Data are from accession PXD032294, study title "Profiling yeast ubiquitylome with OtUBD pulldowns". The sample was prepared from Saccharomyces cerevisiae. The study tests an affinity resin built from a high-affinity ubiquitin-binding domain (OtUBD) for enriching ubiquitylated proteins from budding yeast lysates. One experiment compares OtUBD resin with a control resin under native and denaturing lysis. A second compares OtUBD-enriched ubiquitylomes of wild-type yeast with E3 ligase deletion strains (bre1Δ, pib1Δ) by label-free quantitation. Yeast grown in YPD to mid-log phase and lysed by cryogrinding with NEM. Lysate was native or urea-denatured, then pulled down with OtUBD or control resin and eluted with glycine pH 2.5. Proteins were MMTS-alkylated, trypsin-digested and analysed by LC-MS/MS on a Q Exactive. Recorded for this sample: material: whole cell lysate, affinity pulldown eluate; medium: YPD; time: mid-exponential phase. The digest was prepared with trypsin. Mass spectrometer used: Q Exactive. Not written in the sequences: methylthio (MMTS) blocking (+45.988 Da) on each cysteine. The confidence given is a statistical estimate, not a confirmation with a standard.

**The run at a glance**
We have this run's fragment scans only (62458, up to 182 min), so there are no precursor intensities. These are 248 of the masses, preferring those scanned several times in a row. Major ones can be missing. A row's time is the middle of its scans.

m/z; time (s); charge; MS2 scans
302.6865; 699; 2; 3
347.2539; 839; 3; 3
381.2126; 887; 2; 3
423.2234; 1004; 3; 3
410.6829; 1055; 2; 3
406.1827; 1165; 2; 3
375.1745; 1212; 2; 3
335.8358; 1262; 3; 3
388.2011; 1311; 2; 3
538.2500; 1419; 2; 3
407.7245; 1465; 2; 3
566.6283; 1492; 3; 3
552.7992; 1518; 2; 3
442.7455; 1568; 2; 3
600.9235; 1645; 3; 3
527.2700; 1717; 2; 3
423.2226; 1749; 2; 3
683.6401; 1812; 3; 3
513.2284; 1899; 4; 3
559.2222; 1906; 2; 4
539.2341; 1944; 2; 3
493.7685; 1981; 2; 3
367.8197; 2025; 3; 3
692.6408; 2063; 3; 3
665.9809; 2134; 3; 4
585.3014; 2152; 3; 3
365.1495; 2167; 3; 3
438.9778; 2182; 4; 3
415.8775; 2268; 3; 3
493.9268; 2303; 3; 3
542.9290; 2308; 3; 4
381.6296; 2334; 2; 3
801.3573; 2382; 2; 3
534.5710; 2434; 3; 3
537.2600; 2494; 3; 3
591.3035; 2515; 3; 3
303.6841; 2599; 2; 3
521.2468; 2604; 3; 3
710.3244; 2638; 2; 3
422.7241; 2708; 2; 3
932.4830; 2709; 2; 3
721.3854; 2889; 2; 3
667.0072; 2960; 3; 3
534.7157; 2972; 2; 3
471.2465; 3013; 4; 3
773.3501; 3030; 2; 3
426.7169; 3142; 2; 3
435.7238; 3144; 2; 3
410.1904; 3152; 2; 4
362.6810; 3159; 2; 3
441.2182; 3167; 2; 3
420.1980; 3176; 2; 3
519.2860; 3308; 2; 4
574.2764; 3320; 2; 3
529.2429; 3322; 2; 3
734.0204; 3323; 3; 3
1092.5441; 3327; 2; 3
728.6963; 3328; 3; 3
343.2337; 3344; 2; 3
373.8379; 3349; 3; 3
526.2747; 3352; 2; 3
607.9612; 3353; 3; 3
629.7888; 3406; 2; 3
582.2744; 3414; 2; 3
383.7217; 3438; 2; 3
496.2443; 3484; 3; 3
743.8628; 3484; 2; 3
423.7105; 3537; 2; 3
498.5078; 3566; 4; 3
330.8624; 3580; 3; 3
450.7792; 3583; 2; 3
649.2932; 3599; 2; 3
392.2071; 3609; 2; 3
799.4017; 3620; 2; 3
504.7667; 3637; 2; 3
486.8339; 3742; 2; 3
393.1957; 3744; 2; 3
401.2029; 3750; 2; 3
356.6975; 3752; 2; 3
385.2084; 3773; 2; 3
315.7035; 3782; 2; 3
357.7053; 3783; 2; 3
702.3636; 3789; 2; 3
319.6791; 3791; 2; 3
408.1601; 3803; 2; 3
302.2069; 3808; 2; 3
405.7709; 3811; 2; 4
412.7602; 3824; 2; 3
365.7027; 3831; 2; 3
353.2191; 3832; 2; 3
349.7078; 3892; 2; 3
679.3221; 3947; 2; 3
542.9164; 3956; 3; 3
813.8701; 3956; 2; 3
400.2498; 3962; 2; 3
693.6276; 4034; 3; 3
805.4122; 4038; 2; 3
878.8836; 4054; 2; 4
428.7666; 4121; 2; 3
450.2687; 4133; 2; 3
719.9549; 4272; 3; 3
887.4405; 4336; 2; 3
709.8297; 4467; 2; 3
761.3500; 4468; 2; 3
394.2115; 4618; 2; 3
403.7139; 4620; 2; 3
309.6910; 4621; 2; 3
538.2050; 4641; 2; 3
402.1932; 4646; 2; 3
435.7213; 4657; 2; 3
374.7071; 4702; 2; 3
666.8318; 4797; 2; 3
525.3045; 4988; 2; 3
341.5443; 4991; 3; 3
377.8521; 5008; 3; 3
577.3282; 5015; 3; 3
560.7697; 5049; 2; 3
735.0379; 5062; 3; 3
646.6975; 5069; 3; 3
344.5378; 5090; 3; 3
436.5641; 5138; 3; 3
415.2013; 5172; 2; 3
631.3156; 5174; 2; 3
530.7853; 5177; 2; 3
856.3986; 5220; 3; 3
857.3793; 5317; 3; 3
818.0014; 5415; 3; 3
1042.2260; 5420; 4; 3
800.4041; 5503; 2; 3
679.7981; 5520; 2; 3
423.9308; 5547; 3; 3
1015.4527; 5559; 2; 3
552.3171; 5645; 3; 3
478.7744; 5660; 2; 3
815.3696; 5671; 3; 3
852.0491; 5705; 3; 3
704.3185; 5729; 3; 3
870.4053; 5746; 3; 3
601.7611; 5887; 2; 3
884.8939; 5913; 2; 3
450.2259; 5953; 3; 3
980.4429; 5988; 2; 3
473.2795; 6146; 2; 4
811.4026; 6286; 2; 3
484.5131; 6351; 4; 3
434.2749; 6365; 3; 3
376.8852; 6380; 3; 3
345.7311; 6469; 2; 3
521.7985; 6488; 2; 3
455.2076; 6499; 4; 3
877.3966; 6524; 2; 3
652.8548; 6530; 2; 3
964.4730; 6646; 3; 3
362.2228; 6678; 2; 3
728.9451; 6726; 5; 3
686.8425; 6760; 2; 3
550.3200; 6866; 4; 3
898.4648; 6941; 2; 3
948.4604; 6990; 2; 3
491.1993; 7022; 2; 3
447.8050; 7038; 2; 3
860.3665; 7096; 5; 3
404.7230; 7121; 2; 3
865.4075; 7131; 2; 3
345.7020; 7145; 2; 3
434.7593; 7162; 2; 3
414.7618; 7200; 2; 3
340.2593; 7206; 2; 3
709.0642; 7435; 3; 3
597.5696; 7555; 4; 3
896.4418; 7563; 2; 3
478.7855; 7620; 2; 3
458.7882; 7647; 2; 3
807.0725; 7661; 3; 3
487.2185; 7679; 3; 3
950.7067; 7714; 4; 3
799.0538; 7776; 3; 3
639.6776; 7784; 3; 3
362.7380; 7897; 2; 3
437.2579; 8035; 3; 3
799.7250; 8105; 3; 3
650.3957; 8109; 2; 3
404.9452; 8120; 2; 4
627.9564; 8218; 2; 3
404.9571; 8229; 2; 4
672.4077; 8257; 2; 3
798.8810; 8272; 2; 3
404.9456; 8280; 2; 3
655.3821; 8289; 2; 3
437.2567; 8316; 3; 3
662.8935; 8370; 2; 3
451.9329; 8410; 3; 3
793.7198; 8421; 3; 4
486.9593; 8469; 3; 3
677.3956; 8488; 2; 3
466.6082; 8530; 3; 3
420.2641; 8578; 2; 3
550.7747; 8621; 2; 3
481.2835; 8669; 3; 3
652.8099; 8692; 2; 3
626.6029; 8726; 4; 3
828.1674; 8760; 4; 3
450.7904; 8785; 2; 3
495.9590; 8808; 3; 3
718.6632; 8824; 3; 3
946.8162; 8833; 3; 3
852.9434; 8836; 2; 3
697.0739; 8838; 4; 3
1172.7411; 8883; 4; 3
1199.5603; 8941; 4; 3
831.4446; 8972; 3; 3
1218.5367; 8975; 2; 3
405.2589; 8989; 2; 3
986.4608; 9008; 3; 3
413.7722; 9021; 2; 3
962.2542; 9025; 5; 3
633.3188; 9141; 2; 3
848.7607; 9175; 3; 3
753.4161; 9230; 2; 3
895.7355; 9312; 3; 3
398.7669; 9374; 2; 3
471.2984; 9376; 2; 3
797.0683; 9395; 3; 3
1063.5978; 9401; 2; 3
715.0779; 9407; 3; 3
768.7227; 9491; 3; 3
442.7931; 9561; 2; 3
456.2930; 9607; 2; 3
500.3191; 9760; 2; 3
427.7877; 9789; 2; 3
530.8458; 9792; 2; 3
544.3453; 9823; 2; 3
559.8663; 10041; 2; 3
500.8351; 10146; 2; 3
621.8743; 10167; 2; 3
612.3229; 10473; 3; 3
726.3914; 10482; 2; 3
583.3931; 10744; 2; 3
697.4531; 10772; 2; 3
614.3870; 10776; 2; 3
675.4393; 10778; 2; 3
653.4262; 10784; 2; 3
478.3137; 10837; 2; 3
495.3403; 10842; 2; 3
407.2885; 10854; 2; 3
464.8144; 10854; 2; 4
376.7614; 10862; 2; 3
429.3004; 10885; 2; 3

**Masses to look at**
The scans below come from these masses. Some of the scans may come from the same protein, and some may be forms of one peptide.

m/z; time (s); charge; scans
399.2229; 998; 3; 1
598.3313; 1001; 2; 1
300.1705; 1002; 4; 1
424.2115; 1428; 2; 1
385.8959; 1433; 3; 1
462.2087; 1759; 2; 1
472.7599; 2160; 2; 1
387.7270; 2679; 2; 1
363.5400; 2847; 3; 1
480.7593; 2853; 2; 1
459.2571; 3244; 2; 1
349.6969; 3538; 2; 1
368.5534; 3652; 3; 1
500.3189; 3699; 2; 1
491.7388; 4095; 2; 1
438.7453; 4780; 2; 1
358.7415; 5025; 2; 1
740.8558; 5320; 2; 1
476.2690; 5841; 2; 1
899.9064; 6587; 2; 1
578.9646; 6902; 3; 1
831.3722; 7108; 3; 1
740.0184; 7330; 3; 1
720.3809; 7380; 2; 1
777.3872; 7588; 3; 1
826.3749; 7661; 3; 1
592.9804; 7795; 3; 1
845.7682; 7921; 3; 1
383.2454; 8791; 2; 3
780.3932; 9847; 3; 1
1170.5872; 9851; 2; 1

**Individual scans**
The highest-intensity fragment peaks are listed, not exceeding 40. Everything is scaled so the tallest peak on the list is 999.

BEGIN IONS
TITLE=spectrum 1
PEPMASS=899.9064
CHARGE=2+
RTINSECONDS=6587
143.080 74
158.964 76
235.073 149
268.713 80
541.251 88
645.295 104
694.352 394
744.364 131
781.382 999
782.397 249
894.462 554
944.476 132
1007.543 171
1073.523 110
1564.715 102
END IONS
Peak identities:
645.295 → y5
744.364 → y6
944.476 → y8
1073.523 → y9
1564.715 → y13
235.073 → b2
Proposed peptide: SM[+15.9949]FTNEESIVSYYGR - 90%
From: Axial budding pattern protein 2 (AXL2, P38928)

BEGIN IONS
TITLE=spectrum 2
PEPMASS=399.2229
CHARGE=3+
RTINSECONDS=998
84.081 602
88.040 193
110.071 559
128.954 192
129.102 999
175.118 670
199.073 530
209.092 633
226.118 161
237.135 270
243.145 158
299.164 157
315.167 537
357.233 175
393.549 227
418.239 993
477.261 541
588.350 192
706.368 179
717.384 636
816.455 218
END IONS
Peak identities:
175.118 → y1
418.239 → y3
588.350 → y5
717.384 → y6
816.455 → y7
477.261 → y8^2+
243.145 → b2
226.118 → b2-17
393.549 → prec-17^3+
237.135 → int. HV
84.081 → imm. K-17
88.040 → imm. D
110.071 → imm. H
Proposed peptide: NKHVEAVKDR - 99%
From: ATP synthase subunit 4, mitochondrial (ATP4, P05626)

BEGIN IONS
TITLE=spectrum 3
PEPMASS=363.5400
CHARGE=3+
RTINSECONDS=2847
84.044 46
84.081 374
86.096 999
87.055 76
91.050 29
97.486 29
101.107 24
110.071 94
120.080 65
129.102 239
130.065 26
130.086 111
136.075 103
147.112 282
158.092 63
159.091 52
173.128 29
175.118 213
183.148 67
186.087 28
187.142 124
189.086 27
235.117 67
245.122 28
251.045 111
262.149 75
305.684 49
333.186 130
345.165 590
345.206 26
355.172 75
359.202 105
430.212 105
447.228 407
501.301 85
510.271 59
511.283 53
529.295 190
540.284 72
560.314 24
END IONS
Peak identities:
175.118 → y1
262.149 → y2
333.186 → y3
447.228 → y4
560.314 → y5
529.295 → b5
158.092 → y1-17
245.122 → y2-17
511.283 → b5-18
101.107 → a1
501.301 → a5
186.087 → int. NA
84.081 → imm. K-17
86.096 → imm. L/I
87.055 → imm. N
Proposed peptide: KVSDVLNASR - 99%
From: ATP synthase subunit 4, mitochondrial (ATP4, P05626)

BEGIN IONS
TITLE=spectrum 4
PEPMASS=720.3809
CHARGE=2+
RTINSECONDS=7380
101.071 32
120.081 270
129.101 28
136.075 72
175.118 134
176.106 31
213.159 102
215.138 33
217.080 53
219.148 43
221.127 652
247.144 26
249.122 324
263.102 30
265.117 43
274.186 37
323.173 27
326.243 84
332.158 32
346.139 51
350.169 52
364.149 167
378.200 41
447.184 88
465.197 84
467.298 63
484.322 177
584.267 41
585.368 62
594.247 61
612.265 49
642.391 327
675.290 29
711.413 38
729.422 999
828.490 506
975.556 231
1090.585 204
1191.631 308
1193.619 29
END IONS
Peak identities:
175.118 → y1
274.186 → y2
484.322 → y4
585.368 → y5
642.391 → y6
729.422 → y7
828.490 → y8
975.556 → y9
1090.585 → y10
1191.631 → y11
249.122 → b2
350.169 → b3
465.197 → b4
612.265 → b5
467.298 → y4-17
711.413 → y7-18
332.158 → b3-18
447.184 → b4-18
594.247 → b5-18
221.127 → a2
584.267 → a5
213.159 → int. IV
217.080 → int. TD
219.148 → int. FV-28
247.144 → int. FV
263.102 → int. DF
346.139 → int. FTD-18
364.149 → int. FTD
120.081 → imm. F
Proposed peptide: TFTDFVSGTPIVR - 99%
From: Y' element ATP-dependent helicase protein 1 copy 6 (YRF1-6, P53819) (or a close relative)

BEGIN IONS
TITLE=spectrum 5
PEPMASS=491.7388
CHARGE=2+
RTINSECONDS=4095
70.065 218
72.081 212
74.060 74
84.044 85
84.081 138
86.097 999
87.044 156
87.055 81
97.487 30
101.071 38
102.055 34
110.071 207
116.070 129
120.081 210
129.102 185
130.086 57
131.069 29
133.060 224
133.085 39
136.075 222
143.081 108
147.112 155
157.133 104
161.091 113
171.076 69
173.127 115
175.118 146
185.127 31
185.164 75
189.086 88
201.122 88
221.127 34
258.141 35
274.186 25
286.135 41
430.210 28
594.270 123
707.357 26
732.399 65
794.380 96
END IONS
Peak identities:
147.112 → y1
594.270 → y5
707.357 → y6
794.380 → y7
189.086 → b2
129.102 → y1-18
130.086 → y1-17
171.076 → b2-18
161.091 → a2
72.081 → imm. V
74.060 → imm. T
84.044 → imm. Q-17
84.081 → imm. K-17
86.097 → imm. L/I
101.071 → imm. Q
Proposed peptide: STSIQCAVK - 99%
From: rRNA biogenesis protein RRP5 (RRP5, Q05022)

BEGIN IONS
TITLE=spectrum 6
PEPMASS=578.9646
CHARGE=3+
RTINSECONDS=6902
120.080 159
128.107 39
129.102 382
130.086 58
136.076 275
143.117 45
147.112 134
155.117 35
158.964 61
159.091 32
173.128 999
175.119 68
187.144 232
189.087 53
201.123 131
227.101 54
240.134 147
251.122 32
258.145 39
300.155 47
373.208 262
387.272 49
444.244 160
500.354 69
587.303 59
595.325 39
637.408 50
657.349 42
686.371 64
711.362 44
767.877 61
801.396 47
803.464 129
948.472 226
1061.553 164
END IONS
Peak identities:
147.112 → y1
373.208 → y3
444.244 → y4
686.371 → y6
801.396 → y7
948.472 → y8
1061.553 → y9
595.325 → y10^2+
767.877 → y13^2+
201.123 → b2
129.102 → y1-18
130.086 → y1-17
258.145 → y2-18
173.128 → a2
227.101 → int. PE
120.080 → imm. F
Proposed peptide: TVDTEKLFDLEAPEK - 99%
From: Axial budding pattern protein 2 (AXL2, P38928)

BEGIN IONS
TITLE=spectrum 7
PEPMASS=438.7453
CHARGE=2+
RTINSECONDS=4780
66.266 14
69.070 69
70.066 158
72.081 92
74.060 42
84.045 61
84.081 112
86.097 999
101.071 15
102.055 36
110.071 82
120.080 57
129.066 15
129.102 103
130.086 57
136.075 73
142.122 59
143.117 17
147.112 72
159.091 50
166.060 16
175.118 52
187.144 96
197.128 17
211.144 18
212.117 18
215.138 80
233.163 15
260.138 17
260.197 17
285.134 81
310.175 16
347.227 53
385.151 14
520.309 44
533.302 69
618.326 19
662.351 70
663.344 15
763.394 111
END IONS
Peak identities:
147.112 → y1
260.197 → y2
347.227 → y3
533.302 → y4
662.351 → y5
763.394 → y6
215.138 → b2
129.102 → y1-18
130.086 → y1-17
197.128 → b2-18
187.144 → a2
74.060 → imm. T
84.045 → imm. E-18
84.081 → imm. K-17
86.097 → imm. L/I
102.055 → imm. E
159.091 → imm. W
Proposed peptide: ITEWSIK - 99%
From: Succinate dehydrogenase [ubiquinone] cytochrome b subunit, mitochondrial (SDH3, P33421)

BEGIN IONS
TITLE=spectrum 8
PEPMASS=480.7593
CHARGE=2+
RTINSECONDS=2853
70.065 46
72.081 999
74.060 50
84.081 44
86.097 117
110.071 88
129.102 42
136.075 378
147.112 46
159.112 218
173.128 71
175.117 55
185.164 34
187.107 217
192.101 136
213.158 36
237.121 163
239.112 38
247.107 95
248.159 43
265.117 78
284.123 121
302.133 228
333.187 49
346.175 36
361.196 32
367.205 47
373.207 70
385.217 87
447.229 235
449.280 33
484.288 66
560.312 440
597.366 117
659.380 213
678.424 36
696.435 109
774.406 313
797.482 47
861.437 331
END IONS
Relative to scan 3, this peptide measures about 128.09 Da lighter. Shared peaks include that scan's y1, y3, y4 and y5.
Peak identities:
175.117 → y1
333.187 → y3
447.229 → y4
560.312 → y5
659.380 → y6
774.406 → y7
861.437 → y8
187.107 → b2
302.133 → b3
284.123 → b3-18
159.112 → a2
185.164 → int. VL-28
213.158 → int. VL
72.081 → imm. V
86.097 → imm. L/I
Proposed peptide: VSDVLNASR - 99%
From: ATP synthase subunit 4, mitochondrial (ATP4, P05626)
Looks chimeric with: YTVLVHTK/2 at m/z 480.78, with y1 147.112, y2 248.159, b2 265.117, y3 385.217, y4 484.288, y5 597.366, y6 696.435, y7 797.482

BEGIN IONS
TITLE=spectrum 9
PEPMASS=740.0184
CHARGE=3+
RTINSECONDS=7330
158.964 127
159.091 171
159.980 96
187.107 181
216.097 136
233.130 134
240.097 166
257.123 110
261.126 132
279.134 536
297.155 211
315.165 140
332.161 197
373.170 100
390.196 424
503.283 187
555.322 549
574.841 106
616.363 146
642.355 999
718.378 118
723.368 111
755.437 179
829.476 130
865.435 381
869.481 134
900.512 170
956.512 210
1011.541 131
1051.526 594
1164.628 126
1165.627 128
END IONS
Peak identities:
555.322 → y5
642.355 → y6
755.437 → y7
869.481 → y8
956.512 → y9
187.107 → a2
297.155 → int. SNI-18
315.165 → int. SNI
159.091 → imm. W
Proposed peptide: DVTM[+15.9949]SSLDPWNSNISPSPVR - 90%
From: Axial budding pattern protein 2 (AXL2, P38928)

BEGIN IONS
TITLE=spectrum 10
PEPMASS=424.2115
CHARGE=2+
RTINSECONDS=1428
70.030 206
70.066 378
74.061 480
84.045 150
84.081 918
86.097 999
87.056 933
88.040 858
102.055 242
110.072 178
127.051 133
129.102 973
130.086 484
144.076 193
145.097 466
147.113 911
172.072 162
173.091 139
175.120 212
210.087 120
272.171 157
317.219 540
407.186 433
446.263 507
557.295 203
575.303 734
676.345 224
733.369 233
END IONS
Peak identities:
147.113 → y1
317.219 → y3
446.263 → y4
575.303 → y5
676.345 → y6
733.369 → y7
172.072 → b2
129.102 → y1-18
130.086 → y1-17
557.295 → y5-18
87.056 → a1
144.076 → a2
74.061 → imm. T
84.045 → imm. E-18
84.081 → imm. K-17
86.097 → imm. L/I
102.055 → imm. E
Proposed peptide: NGTEEGLK - 99%
From: Glutamate--tRNA ligase, cytoplasmic (GUS1, P46655) (or a close relative)

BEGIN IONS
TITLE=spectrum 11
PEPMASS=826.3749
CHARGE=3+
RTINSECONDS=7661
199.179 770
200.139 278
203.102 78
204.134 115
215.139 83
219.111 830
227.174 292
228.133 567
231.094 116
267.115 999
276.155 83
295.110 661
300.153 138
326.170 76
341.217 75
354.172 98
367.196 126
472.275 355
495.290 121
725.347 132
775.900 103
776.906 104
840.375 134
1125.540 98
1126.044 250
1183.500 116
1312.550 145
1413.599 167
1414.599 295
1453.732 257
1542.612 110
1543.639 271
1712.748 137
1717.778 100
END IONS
Peak identities:
204.134 → y2
367.196 → y3
495.290 → y4
725.347 → y6
840.375 → y7
1183.500 → y10
1312.550 → y11
1413.599 → y12
1712.748 → y15
295.110 → b2
354.172 → y6-18^2+
267.115 → a2
300.153 → int. IEG
341.217 → int. INI
1414.599 → y12 13C
Proposed peptide: YMINIEGIETEDDLDDDKYGK picked at isotope +1 - 98%
From: Transmembrane 9 superfamily member 3 (TMN3, P40071)

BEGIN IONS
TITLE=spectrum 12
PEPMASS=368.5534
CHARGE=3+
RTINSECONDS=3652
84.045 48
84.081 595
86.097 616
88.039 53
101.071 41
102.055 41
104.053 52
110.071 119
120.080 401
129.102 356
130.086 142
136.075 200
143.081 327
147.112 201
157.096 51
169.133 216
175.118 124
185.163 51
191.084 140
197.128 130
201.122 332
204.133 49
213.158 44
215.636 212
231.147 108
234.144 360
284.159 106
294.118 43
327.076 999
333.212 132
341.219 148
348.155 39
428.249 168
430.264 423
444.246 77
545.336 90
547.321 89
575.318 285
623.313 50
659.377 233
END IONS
Peak identities:
147.112 → y1
234.144 → y2
333.212 → y3
430.264 → y4
215.636 → y4^2+
428.249 → b4
575.318 → b5
129.102 → y1-18
130.086 → y1-17
659.377 → y6-17
547.321 → a5
284.159 → int. PVS
348.155 → int. EAF
84.045 → imm. E-18
84.081 → imm. K-17
102.055 → imm. E
120.080 → imm. F
Proposed peptide: KVEAFVPVSK - 99%
From: rRNA biogenesis protein RRP5 (RRP5, Q05022)

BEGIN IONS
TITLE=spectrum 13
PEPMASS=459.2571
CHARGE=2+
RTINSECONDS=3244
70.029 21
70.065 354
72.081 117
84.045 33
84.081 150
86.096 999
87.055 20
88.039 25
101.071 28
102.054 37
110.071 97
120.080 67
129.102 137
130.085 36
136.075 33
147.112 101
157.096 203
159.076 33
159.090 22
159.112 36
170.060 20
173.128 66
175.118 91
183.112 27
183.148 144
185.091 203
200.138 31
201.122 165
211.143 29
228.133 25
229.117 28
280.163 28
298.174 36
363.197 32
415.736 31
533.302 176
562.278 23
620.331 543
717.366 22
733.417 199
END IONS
Peak identities:
175.118 → y1
363.197 → y3
533.302 → y5
620.331 → y6
733.417 → y7
415.736 → y8^2+
185.091 → b2
298.174 → b3
280.163 → b3-18
157.096 → a2
173.128 → int. IS-28
183.112 → int. IS-18
183.148 → int. PI-28
201.122 → int. IS
211.143 → int. PI
70.065 → imm. P
86.096 → imm. L/I
Proposed peptide: SPISGISTR - 99%
From: tRNA threonylcarbamoyladenosine dehydratase 2 (TCD2, P36101)

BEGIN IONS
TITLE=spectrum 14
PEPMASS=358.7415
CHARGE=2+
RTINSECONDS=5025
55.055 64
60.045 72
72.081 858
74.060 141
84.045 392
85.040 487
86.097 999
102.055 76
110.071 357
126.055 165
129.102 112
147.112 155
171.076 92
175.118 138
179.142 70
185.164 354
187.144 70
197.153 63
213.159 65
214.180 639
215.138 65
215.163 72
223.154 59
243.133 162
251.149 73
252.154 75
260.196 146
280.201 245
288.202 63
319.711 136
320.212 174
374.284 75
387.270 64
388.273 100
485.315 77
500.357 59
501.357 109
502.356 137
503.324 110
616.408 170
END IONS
Peak identities: nothing assigned
Proposed peptide: no confident match

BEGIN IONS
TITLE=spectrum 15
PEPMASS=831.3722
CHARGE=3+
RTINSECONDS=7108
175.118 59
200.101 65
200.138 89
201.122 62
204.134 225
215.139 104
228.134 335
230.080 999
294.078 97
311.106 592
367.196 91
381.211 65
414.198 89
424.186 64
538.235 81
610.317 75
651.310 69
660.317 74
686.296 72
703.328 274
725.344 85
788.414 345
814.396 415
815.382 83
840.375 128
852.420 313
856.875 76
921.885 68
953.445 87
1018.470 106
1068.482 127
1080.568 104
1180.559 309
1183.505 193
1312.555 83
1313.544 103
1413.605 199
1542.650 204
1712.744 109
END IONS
Peak identities:
204.134 → y2
367.196 → y3
610.317 → y5
725.344 → y6
840.375 → y7
953.445 → y8
1068.482 → y9
1183.505 → y10
1312.555 → y11
1413.605 → y12
1542.650 → y13
1712.744 → y15
856.875 → y15^2+
311.106 → b2
424.186 → b3
538.235 → b4
651.310 → b5
1180.559 → b10
200.138 → int. IN-28
228.134 → int. IN
414.198 → int. NIEG
Proposed peptide: YM[+15.9949]INIEGIETEDDLDDDKYGK - 99%
From: Transmembrane 9 superfamily member 3 (TMN3, P40071)

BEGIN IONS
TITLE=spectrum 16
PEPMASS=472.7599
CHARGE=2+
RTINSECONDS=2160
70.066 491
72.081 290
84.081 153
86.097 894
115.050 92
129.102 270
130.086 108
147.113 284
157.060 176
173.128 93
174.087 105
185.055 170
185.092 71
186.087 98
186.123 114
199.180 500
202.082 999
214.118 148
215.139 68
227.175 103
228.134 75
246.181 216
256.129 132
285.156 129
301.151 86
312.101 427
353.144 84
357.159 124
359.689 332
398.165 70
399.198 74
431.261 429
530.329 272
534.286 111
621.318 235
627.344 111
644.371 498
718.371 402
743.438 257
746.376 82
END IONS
Peak identities:
147.113 → y1
246.181 → y2
431.261 → y4
530.329 → y5
644.371 → y6
743.438 → y7
202.082 → b2
301.151 → b3
129.102 → y1-18
130.086 → y1-17
627.344 → y6-17
185.055 → b2-17
398.165 → b4-17
174.087 → a2
186.087 → int. GQ
186.123 → int. NV-28
214.118 → int. NV
228.134 → int. QV
285.156 → int. VGQ
399.198 → int. NVGQ
72.081 → imm. V
84.081 → imm. K-17
Proposed peptide: SNVNVGQVK - 99%
From: Axial budding pattern protein 2 (AXL2, P38928)

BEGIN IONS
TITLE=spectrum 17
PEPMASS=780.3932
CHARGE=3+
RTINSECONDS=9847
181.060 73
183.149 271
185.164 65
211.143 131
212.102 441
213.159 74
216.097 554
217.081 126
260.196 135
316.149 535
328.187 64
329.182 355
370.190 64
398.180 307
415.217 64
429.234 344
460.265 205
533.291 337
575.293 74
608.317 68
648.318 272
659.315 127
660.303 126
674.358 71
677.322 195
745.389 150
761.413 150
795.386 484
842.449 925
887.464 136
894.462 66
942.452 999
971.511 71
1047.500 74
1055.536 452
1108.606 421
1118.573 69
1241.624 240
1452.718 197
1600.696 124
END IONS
Peak identities:
260.196 → y2
533.291 → y5
648.318 → y6
795.386 → y7
942.452 → y8
1055.536 → y9
1241.624 → y10
1452.718 → y12
216.097 → b2
329.182 → b3
677.322 → b6
887.464 → b8
429.234 → y4-17
316.149 → y6-17^2+
659.315 → b6-18
660.303 → b6-17
183.149 → int. PL-28
211.143 → int. PL
212.102 → int. PN
398.180 → int. PNW
608.317 → int. PLPNW
Proposed peptide: SQLYNAPLPNWLFFDSGELK - 99%
From: Axial budding pattern protein 2 (AXL2, P38928)

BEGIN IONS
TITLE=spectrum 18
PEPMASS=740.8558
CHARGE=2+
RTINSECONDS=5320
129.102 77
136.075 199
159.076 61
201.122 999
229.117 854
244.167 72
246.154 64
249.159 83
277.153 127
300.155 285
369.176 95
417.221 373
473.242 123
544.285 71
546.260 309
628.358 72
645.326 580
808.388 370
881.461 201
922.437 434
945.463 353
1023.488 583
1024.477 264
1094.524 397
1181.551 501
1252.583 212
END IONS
Peak identities:
246.154 → y2
417.221 → y4
546.260 → y5
645.326 → y6
808.388 → y7
922.437 → y8
1023.488 → y9
1094.524 → y10
1181.551 → y11
1252.583 → y12
229.117 → b2
300.155 → b3
369.176 → b4-18
201.122 → a2
159.076 → int. AS
136.075 → imm. Y
Proposed peptide: DLASATNYVEGNAR - 99%
From: U3 small nucleolar RNA-associated protein 5 (UTP5, Q04177)

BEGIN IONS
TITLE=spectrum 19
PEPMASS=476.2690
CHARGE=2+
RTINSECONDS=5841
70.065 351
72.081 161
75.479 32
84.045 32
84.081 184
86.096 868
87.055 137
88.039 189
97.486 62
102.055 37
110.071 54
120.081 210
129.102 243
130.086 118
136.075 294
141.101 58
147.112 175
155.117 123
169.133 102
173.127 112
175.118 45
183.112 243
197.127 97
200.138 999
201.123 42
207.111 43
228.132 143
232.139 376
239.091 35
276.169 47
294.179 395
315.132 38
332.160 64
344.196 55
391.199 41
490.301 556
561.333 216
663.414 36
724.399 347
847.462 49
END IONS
Peak identities:
147.112 → y1
294.179 → y2
490.301 → y4
561.333 → y5
724.399 → y6
228.132 → b2
391.199 → b3
129.102 → y1-18
130.086 → y1-17
276.169 → y2-18
87.055 → a1
200.138 → a2
169.133 → int. PV-28
197.127 → int. PV
332.160 → int. YAP
344.196 → int. PVF
70.065 → imm. P
72.081 → imm. V
84.081 → imm. K-17
86.096 → imm. L/I
120.081 → imm. F
136.075 → imm. Y
Proposed peptide: NLYAPVFK - 99%
From: Serine/threonine-protein phosphatase 4 regulatory subunit 3 (PSY2, P40164)

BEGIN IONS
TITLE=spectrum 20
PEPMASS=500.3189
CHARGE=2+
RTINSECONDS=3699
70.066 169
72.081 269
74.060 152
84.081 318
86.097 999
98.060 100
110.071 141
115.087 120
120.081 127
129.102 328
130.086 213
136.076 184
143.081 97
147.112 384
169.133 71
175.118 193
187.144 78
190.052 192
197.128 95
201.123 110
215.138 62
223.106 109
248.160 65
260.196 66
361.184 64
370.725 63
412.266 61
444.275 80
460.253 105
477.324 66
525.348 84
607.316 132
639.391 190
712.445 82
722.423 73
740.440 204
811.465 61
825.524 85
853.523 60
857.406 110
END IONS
Peak identities:
147.112 → y1
260.196 → y2
412.266 → b4
525.348 → b5
639.391 → b6
740.440 → b7
370.725 → b7^2+
853.523 → b8
129.102 → y1-18
130.086 → y1-17
825.524 → y8-18
722.423 → b7-18
712.445 → a7
115.087 → int. AA-28
143.081 → int. AA
187.144 → int. TL-28
197.128 → int. TL-18
215.138 → int. TL
74.060 → imm. T
84.081 → imm. K-17
86.097 → imm. L/I
Proposed peptide: RLAALNTLK - 99%
From: Axial budding pattern protein 2 (AXL2, P38928)

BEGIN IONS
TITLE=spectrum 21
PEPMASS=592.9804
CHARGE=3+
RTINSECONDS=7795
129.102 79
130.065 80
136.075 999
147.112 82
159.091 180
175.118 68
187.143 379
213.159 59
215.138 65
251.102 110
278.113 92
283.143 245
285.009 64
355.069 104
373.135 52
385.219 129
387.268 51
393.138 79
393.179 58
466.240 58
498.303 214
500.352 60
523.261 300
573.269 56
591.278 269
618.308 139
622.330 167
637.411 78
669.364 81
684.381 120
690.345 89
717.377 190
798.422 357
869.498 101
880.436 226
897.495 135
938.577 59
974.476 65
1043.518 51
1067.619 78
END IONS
Peak identities:
147.112 → y1
618.308 → y5
717.377 → y6
880.436 → y7
385.219 → b3
498.303 → b4
684.381 → b5
798.422 → b6
897.495 → b7
129.102 → y1-18
869.498 → a7
373.135 → int. DQE
136.075 → imm. Y
159.091 → imm. W
Proposed peptide: RIDLWNVYVDQEVK - 99%
From: rRNA biogenesis protein RRP5 (RRP5, Q05022)

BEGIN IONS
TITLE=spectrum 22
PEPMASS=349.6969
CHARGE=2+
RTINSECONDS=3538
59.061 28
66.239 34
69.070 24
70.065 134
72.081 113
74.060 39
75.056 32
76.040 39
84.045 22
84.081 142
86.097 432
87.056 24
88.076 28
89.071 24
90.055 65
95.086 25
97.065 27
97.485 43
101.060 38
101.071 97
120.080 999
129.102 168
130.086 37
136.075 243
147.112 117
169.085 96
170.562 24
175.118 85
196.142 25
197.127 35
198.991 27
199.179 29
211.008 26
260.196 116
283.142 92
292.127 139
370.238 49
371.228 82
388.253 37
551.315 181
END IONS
Peak identities: nothing assigned
Proposed peptide: unidentified

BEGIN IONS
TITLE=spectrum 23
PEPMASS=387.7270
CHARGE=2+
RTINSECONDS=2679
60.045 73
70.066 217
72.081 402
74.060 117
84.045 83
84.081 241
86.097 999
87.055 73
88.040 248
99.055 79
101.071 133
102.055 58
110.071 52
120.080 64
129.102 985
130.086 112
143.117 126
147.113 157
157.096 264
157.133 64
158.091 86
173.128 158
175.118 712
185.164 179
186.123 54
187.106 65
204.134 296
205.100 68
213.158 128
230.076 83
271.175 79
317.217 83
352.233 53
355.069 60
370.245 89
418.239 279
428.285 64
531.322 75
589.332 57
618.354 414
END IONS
Peak identities:
175.118 → y1
418.239 → y4
531.322 → y5
618.354 → y6
157.096 → b2
158.091 → y1-17
129.102 → a2
187.106 → int. VS
60.045 → imm. S
72.081 → imm. V
74.060 → imm. T
86.097 → imm. L/I
Proposed peptide: GVSLTAAR - 98%
From: Succinate/fumarate mitochondrial transporter (SFC1, P33303)

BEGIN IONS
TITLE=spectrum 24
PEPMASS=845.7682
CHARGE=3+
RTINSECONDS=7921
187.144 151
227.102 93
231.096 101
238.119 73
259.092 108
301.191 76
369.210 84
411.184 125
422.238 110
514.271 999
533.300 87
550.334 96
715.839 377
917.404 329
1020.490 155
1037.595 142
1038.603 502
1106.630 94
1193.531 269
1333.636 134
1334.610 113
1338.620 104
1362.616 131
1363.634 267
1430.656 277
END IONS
Peak identities:
514.271 → y4
1020.490 → y8
1430.656 → y12
715.839 → y12^2+
259.092 → b2
231.096 → a2
227.102 → int. PE
411.184 → int. PPES
422.238 → int. PPVQ
Proposed peptide: EELLAKPPVQPPESPFFDPQNR - 60%
From: Axial budding pattern protein 2 (AXL2, P38928), if the peptide is right

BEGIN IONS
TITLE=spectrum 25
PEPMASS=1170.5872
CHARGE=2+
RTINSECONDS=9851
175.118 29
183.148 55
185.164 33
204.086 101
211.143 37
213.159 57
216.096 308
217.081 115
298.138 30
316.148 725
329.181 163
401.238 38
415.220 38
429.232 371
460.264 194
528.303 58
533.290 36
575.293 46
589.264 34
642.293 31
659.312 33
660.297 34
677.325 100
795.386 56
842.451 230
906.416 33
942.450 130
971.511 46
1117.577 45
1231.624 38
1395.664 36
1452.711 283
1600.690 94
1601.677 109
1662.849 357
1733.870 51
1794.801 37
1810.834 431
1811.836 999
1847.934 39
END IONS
Peak identities:
533.290 → y5
795.386 → y7
942.450 → y8
1452.711 → y12
1662.849 → y14
1733.870 → y15
1847.934 → y16
216.096 → b2
329.181 → b3
677.325 → b6
429.232 → y4-17
1117.577 → y19-18^2+
589.264 → b5-17
659.312 → b6-18
660.297 → b6-17
Proposed peptide: SQLYNAPLPNWLFFDSGELK picked at isotope +1 - 90%
From: Axial budding pattern protein 2 (AXL2, P38928)

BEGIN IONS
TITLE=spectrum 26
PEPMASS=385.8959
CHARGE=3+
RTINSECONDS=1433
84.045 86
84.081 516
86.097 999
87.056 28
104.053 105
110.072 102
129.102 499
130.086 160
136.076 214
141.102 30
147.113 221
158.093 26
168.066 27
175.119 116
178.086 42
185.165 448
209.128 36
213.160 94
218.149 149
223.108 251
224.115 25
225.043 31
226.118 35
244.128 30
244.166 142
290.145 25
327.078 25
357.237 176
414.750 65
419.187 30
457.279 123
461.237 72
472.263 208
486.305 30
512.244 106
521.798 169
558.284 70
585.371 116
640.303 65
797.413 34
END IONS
Peak identities:
147.113 → y1
218.149 → y2
457.279 → y5
585.371 → y6
357.237 → y7^2+
414.750 → y8^2+
472.263 → y9^2+
521.798 → y10^2+
213.160 → b2
129.102 → y1-18
130.086 → y1-17
185.165 → a2
244.128 → int. DK
84.081 → imm. K-17
86.097 → imm. L/I
Proposed peptide: LVDDKKAPAAK - 99%
From: Glutamate--tRNA ligase, cytoplasmic (GUS1, P46655)

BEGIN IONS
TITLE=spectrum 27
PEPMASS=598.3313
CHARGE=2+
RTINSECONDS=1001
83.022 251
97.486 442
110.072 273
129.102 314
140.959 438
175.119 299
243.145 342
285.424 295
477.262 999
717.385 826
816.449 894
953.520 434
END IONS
Same neutral mass as scan 2, in a different charge state and at about the same time. The peaks in common include that scan's b2, y1, y6, y7 and y8^2+.
Peak identities:
175.119 → y1
717.385 → y6
816.449 → y7
953.520 → y8
477.262 → y8^2+
243.145 → b2
110.072 → imm. H
Proposed peptide: NKHVEAVKDR - 90%
From: ATP synthase subunit 4, mitochondrial (ATP4, P05626)

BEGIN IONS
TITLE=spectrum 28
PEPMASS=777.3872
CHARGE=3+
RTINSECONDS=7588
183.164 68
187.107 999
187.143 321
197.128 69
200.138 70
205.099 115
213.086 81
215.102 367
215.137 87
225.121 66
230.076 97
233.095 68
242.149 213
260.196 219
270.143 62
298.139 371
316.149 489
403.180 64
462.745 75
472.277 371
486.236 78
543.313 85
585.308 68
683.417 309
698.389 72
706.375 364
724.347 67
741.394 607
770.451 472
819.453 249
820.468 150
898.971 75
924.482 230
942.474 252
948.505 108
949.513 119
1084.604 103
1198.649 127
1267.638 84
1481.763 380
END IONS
Peak identities:
683.417 → y6
770.451 → y7
1084.604 → y10
1198.649 → y11
1481.763 → y13
741.394 → y13^2+
898.971 → y16^2+
942.474 → y17^2+
215.102 → b2
316.149 → b3
298.139 → b3-18
187.107 → a2
197.128 → int. PV
205.099 → int. TM-28
213.086 → int. DP
233.095 → int. TM
403.180 → int. SSLD
Proposed peptide: DVTMSSLDPWNSNISPSPVRK - 90%
From: Axial budding pattern protein 2 (AXL2, P38928)
Looks chimeric with: IQDNLKPVDENLEIYAPDLK/3 at m/z 776.41, with b2 242.149, y2 260.196, y4 472.277, y5 543.313, y6 706.375, y7 819.453, y8 948.505

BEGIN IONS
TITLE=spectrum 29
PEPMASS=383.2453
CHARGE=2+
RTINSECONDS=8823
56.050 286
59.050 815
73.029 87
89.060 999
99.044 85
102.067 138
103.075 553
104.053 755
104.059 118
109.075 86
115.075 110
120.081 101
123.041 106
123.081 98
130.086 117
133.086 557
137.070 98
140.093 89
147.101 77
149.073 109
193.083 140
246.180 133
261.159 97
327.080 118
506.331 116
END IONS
Peak identities: nothing assigned
Proposed peptide: unassigned

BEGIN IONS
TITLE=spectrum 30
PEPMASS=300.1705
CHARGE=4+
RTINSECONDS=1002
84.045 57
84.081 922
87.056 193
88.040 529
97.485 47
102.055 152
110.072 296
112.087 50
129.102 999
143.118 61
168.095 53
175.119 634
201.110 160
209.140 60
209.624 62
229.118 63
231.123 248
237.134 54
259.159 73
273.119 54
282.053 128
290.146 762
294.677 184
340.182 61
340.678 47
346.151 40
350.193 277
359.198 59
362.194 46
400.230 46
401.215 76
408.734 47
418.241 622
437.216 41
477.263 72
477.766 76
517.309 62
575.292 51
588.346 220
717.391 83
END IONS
Peak identities:
175.119 → y1
290.146 → y2
418.241 → y3
209.624 → y3^2+
517.309 → y4
259.159 → y4^2+
588.346 → y5
294.677 → y5^2+
717.391 → y6
359.198 → y6^2+
408.734 → y7^2+
477.263 → y8^2+
340.182 → b6^2+
273.119 → y2-17
400.230 → y3-18
401.215 → y3-17
201.110 → y3-17^2+
350.193 → y6-18^2+
362.194 → b3-18
87.056 → a1
209.140 → int. HV-28
229.118 → int. VE
237.134 → int. HV
437.216 → int. HVEA
84.045 → imm. E-18
84.081 → imm. K-17
88.040 → imm. D
102.055 → imm. E
110.072 → imm. H
112.087 → imm. R-17
477.766 → y8^2+ 13C
Proposed peptide: NKHVEAVKDR picked at isotope +2 - 99%
From: ATP synthase subunit 4, mitochondrial (ATP4, P05626)

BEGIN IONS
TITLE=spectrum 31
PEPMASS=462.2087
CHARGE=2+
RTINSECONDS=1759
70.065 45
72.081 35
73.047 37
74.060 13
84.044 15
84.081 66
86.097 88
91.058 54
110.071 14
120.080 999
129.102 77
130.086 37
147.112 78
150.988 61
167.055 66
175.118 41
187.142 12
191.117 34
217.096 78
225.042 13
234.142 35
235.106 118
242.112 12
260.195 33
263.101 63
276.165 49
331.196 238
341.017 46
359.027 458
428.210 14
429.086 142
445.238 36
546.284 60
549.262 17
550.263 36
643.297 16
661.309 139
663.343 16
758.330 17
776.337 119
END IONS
Peak identities:
147.112 → y1
234.142 → y2
331.196 → y3
445.238 → y4
546.284 → y5
661.309 → y6
776.337 → y7
263.101 → b2
129.102 → y1-18
130.086 → y1-17
428.210 → y4-17
643.297 → y6-18
758.330 → y7-18
235.106 → a2
70.065 → imm. P
74.060 → imm. T
84.081 → imm. K-17
120.080 → imm. F
Proposed peptide: FDDTNPSK - 99%
From: Glutamate--tRNA ligase, cytoplasmic (GUS1, P46655)

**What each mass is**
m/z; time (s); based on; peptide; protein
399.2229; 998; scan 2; NKHVEAVKDR; ATP4
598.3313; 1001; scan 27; NKHVEAVKDR; ATP4
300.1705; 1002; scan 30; NKHVEAVKDR picked at isotope +2; ATP4
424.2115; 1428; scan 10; NGTEEGLK; GUS1 (or a close relative)
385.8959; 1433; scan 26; LVDDKKAPAAK; GUS1
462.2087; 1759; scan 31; FDDTNPSK; GUS1
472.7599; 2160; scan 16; SNVNVGQVK; AXL2
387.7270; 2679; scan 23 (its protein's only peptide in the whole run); GVSLTAAR; SFC1 (rests on one peptide)
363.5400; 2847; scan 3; KVSDVLNASR; ATP4
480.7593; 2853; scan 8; VSDVLNASR; ATP4
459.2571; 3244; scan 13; SPISGISTR; TCD2
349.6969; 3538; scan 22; unassigned; -
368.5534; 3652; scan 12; KVEAFVPVSK; RRP5
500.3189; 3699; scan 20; RLAALNTLK; AXL2
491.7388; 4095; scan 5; STSIQCAVK; RRP5
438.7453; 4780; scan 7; ITEWSIK; SDH3
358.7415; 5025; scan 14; unassigned; -
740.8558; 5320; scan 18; DLASATNYVEGNAR; UTP5
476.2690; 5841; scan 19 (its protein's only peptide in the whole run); NLYAPVFK; PSY2 (rests on one peptide)
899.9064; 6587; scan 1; SM[+15.9949]FTNEESIVSYYGR; AXL2
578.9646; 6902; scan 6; TVDTEKLFDLEAPEK; AXL2
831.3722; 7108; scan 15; YM[+15.9949]INIEGIETEDDLDDDKYGK; TMN3
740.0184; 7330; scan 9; DVTM[+15.9949]SSLDPWNSNISPSPVR; AXL2
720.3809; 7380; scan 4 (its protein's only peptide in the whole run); TFTDFVSGTPIVR; YRF1-6 (or a close relative) (rests on one peptide)
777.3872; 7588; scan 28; DVTMSSLDPWNSNISPSPVRK; AXL2
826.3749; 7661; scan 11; YMINIEGIETEDDLDDDKYGK picked at isotope +1; TMN3
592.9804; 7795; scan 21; RIDLWNVYVDQEVK; RRP5
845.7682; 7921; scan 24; EELLAKPPVQPPESPFFDPQNR (uncertain); AXL2, if the peptide is right
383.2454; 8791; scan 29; probably an ethoxylated polymer, one of a series 44.026 Da apart in neutral mass; -
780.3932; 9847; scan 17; SQLYNAPLPNWLFFDSGELK; AXL2
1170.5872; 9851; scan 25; SQLYNAPLPNWLFFDSGELK picked at isotope +1; AXL2

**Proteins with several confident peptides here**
- Scans 1, 6, 9, 16, 17, 20, 25 and 28: 7 peptides of Axial budding pattern protein 2 (AXL2, P38928). These scans cover residues 169-203, 584-592, 688-702, 709-729 and 805-813 of its 823 residues. Scan 24 may belong here too.
- Scans 2, 3, 8, 27 and 30: 3 peptides of ATP synthase subunit 4, mitochondrial (ATP4, P05626). These scans cover residues 122-141 of its 244 residues.
- Scans 5, 12 and 21: 3 peptides of rRNA biogenesis protein RRP5 (RRP5, Q05022). These scans cover residues 256-264, 1199-1208 and 1651-1664 of its 1729 residues.
- Scans 10, 26 and 31: 3 peptides of Glutamate--tRNA ligase, cytoplasmic (GUS1, P46655). These scans cover residues 37-47, 240-247 and 333-340 of its 708 residues. 1 of the peptides could also come from a close relative.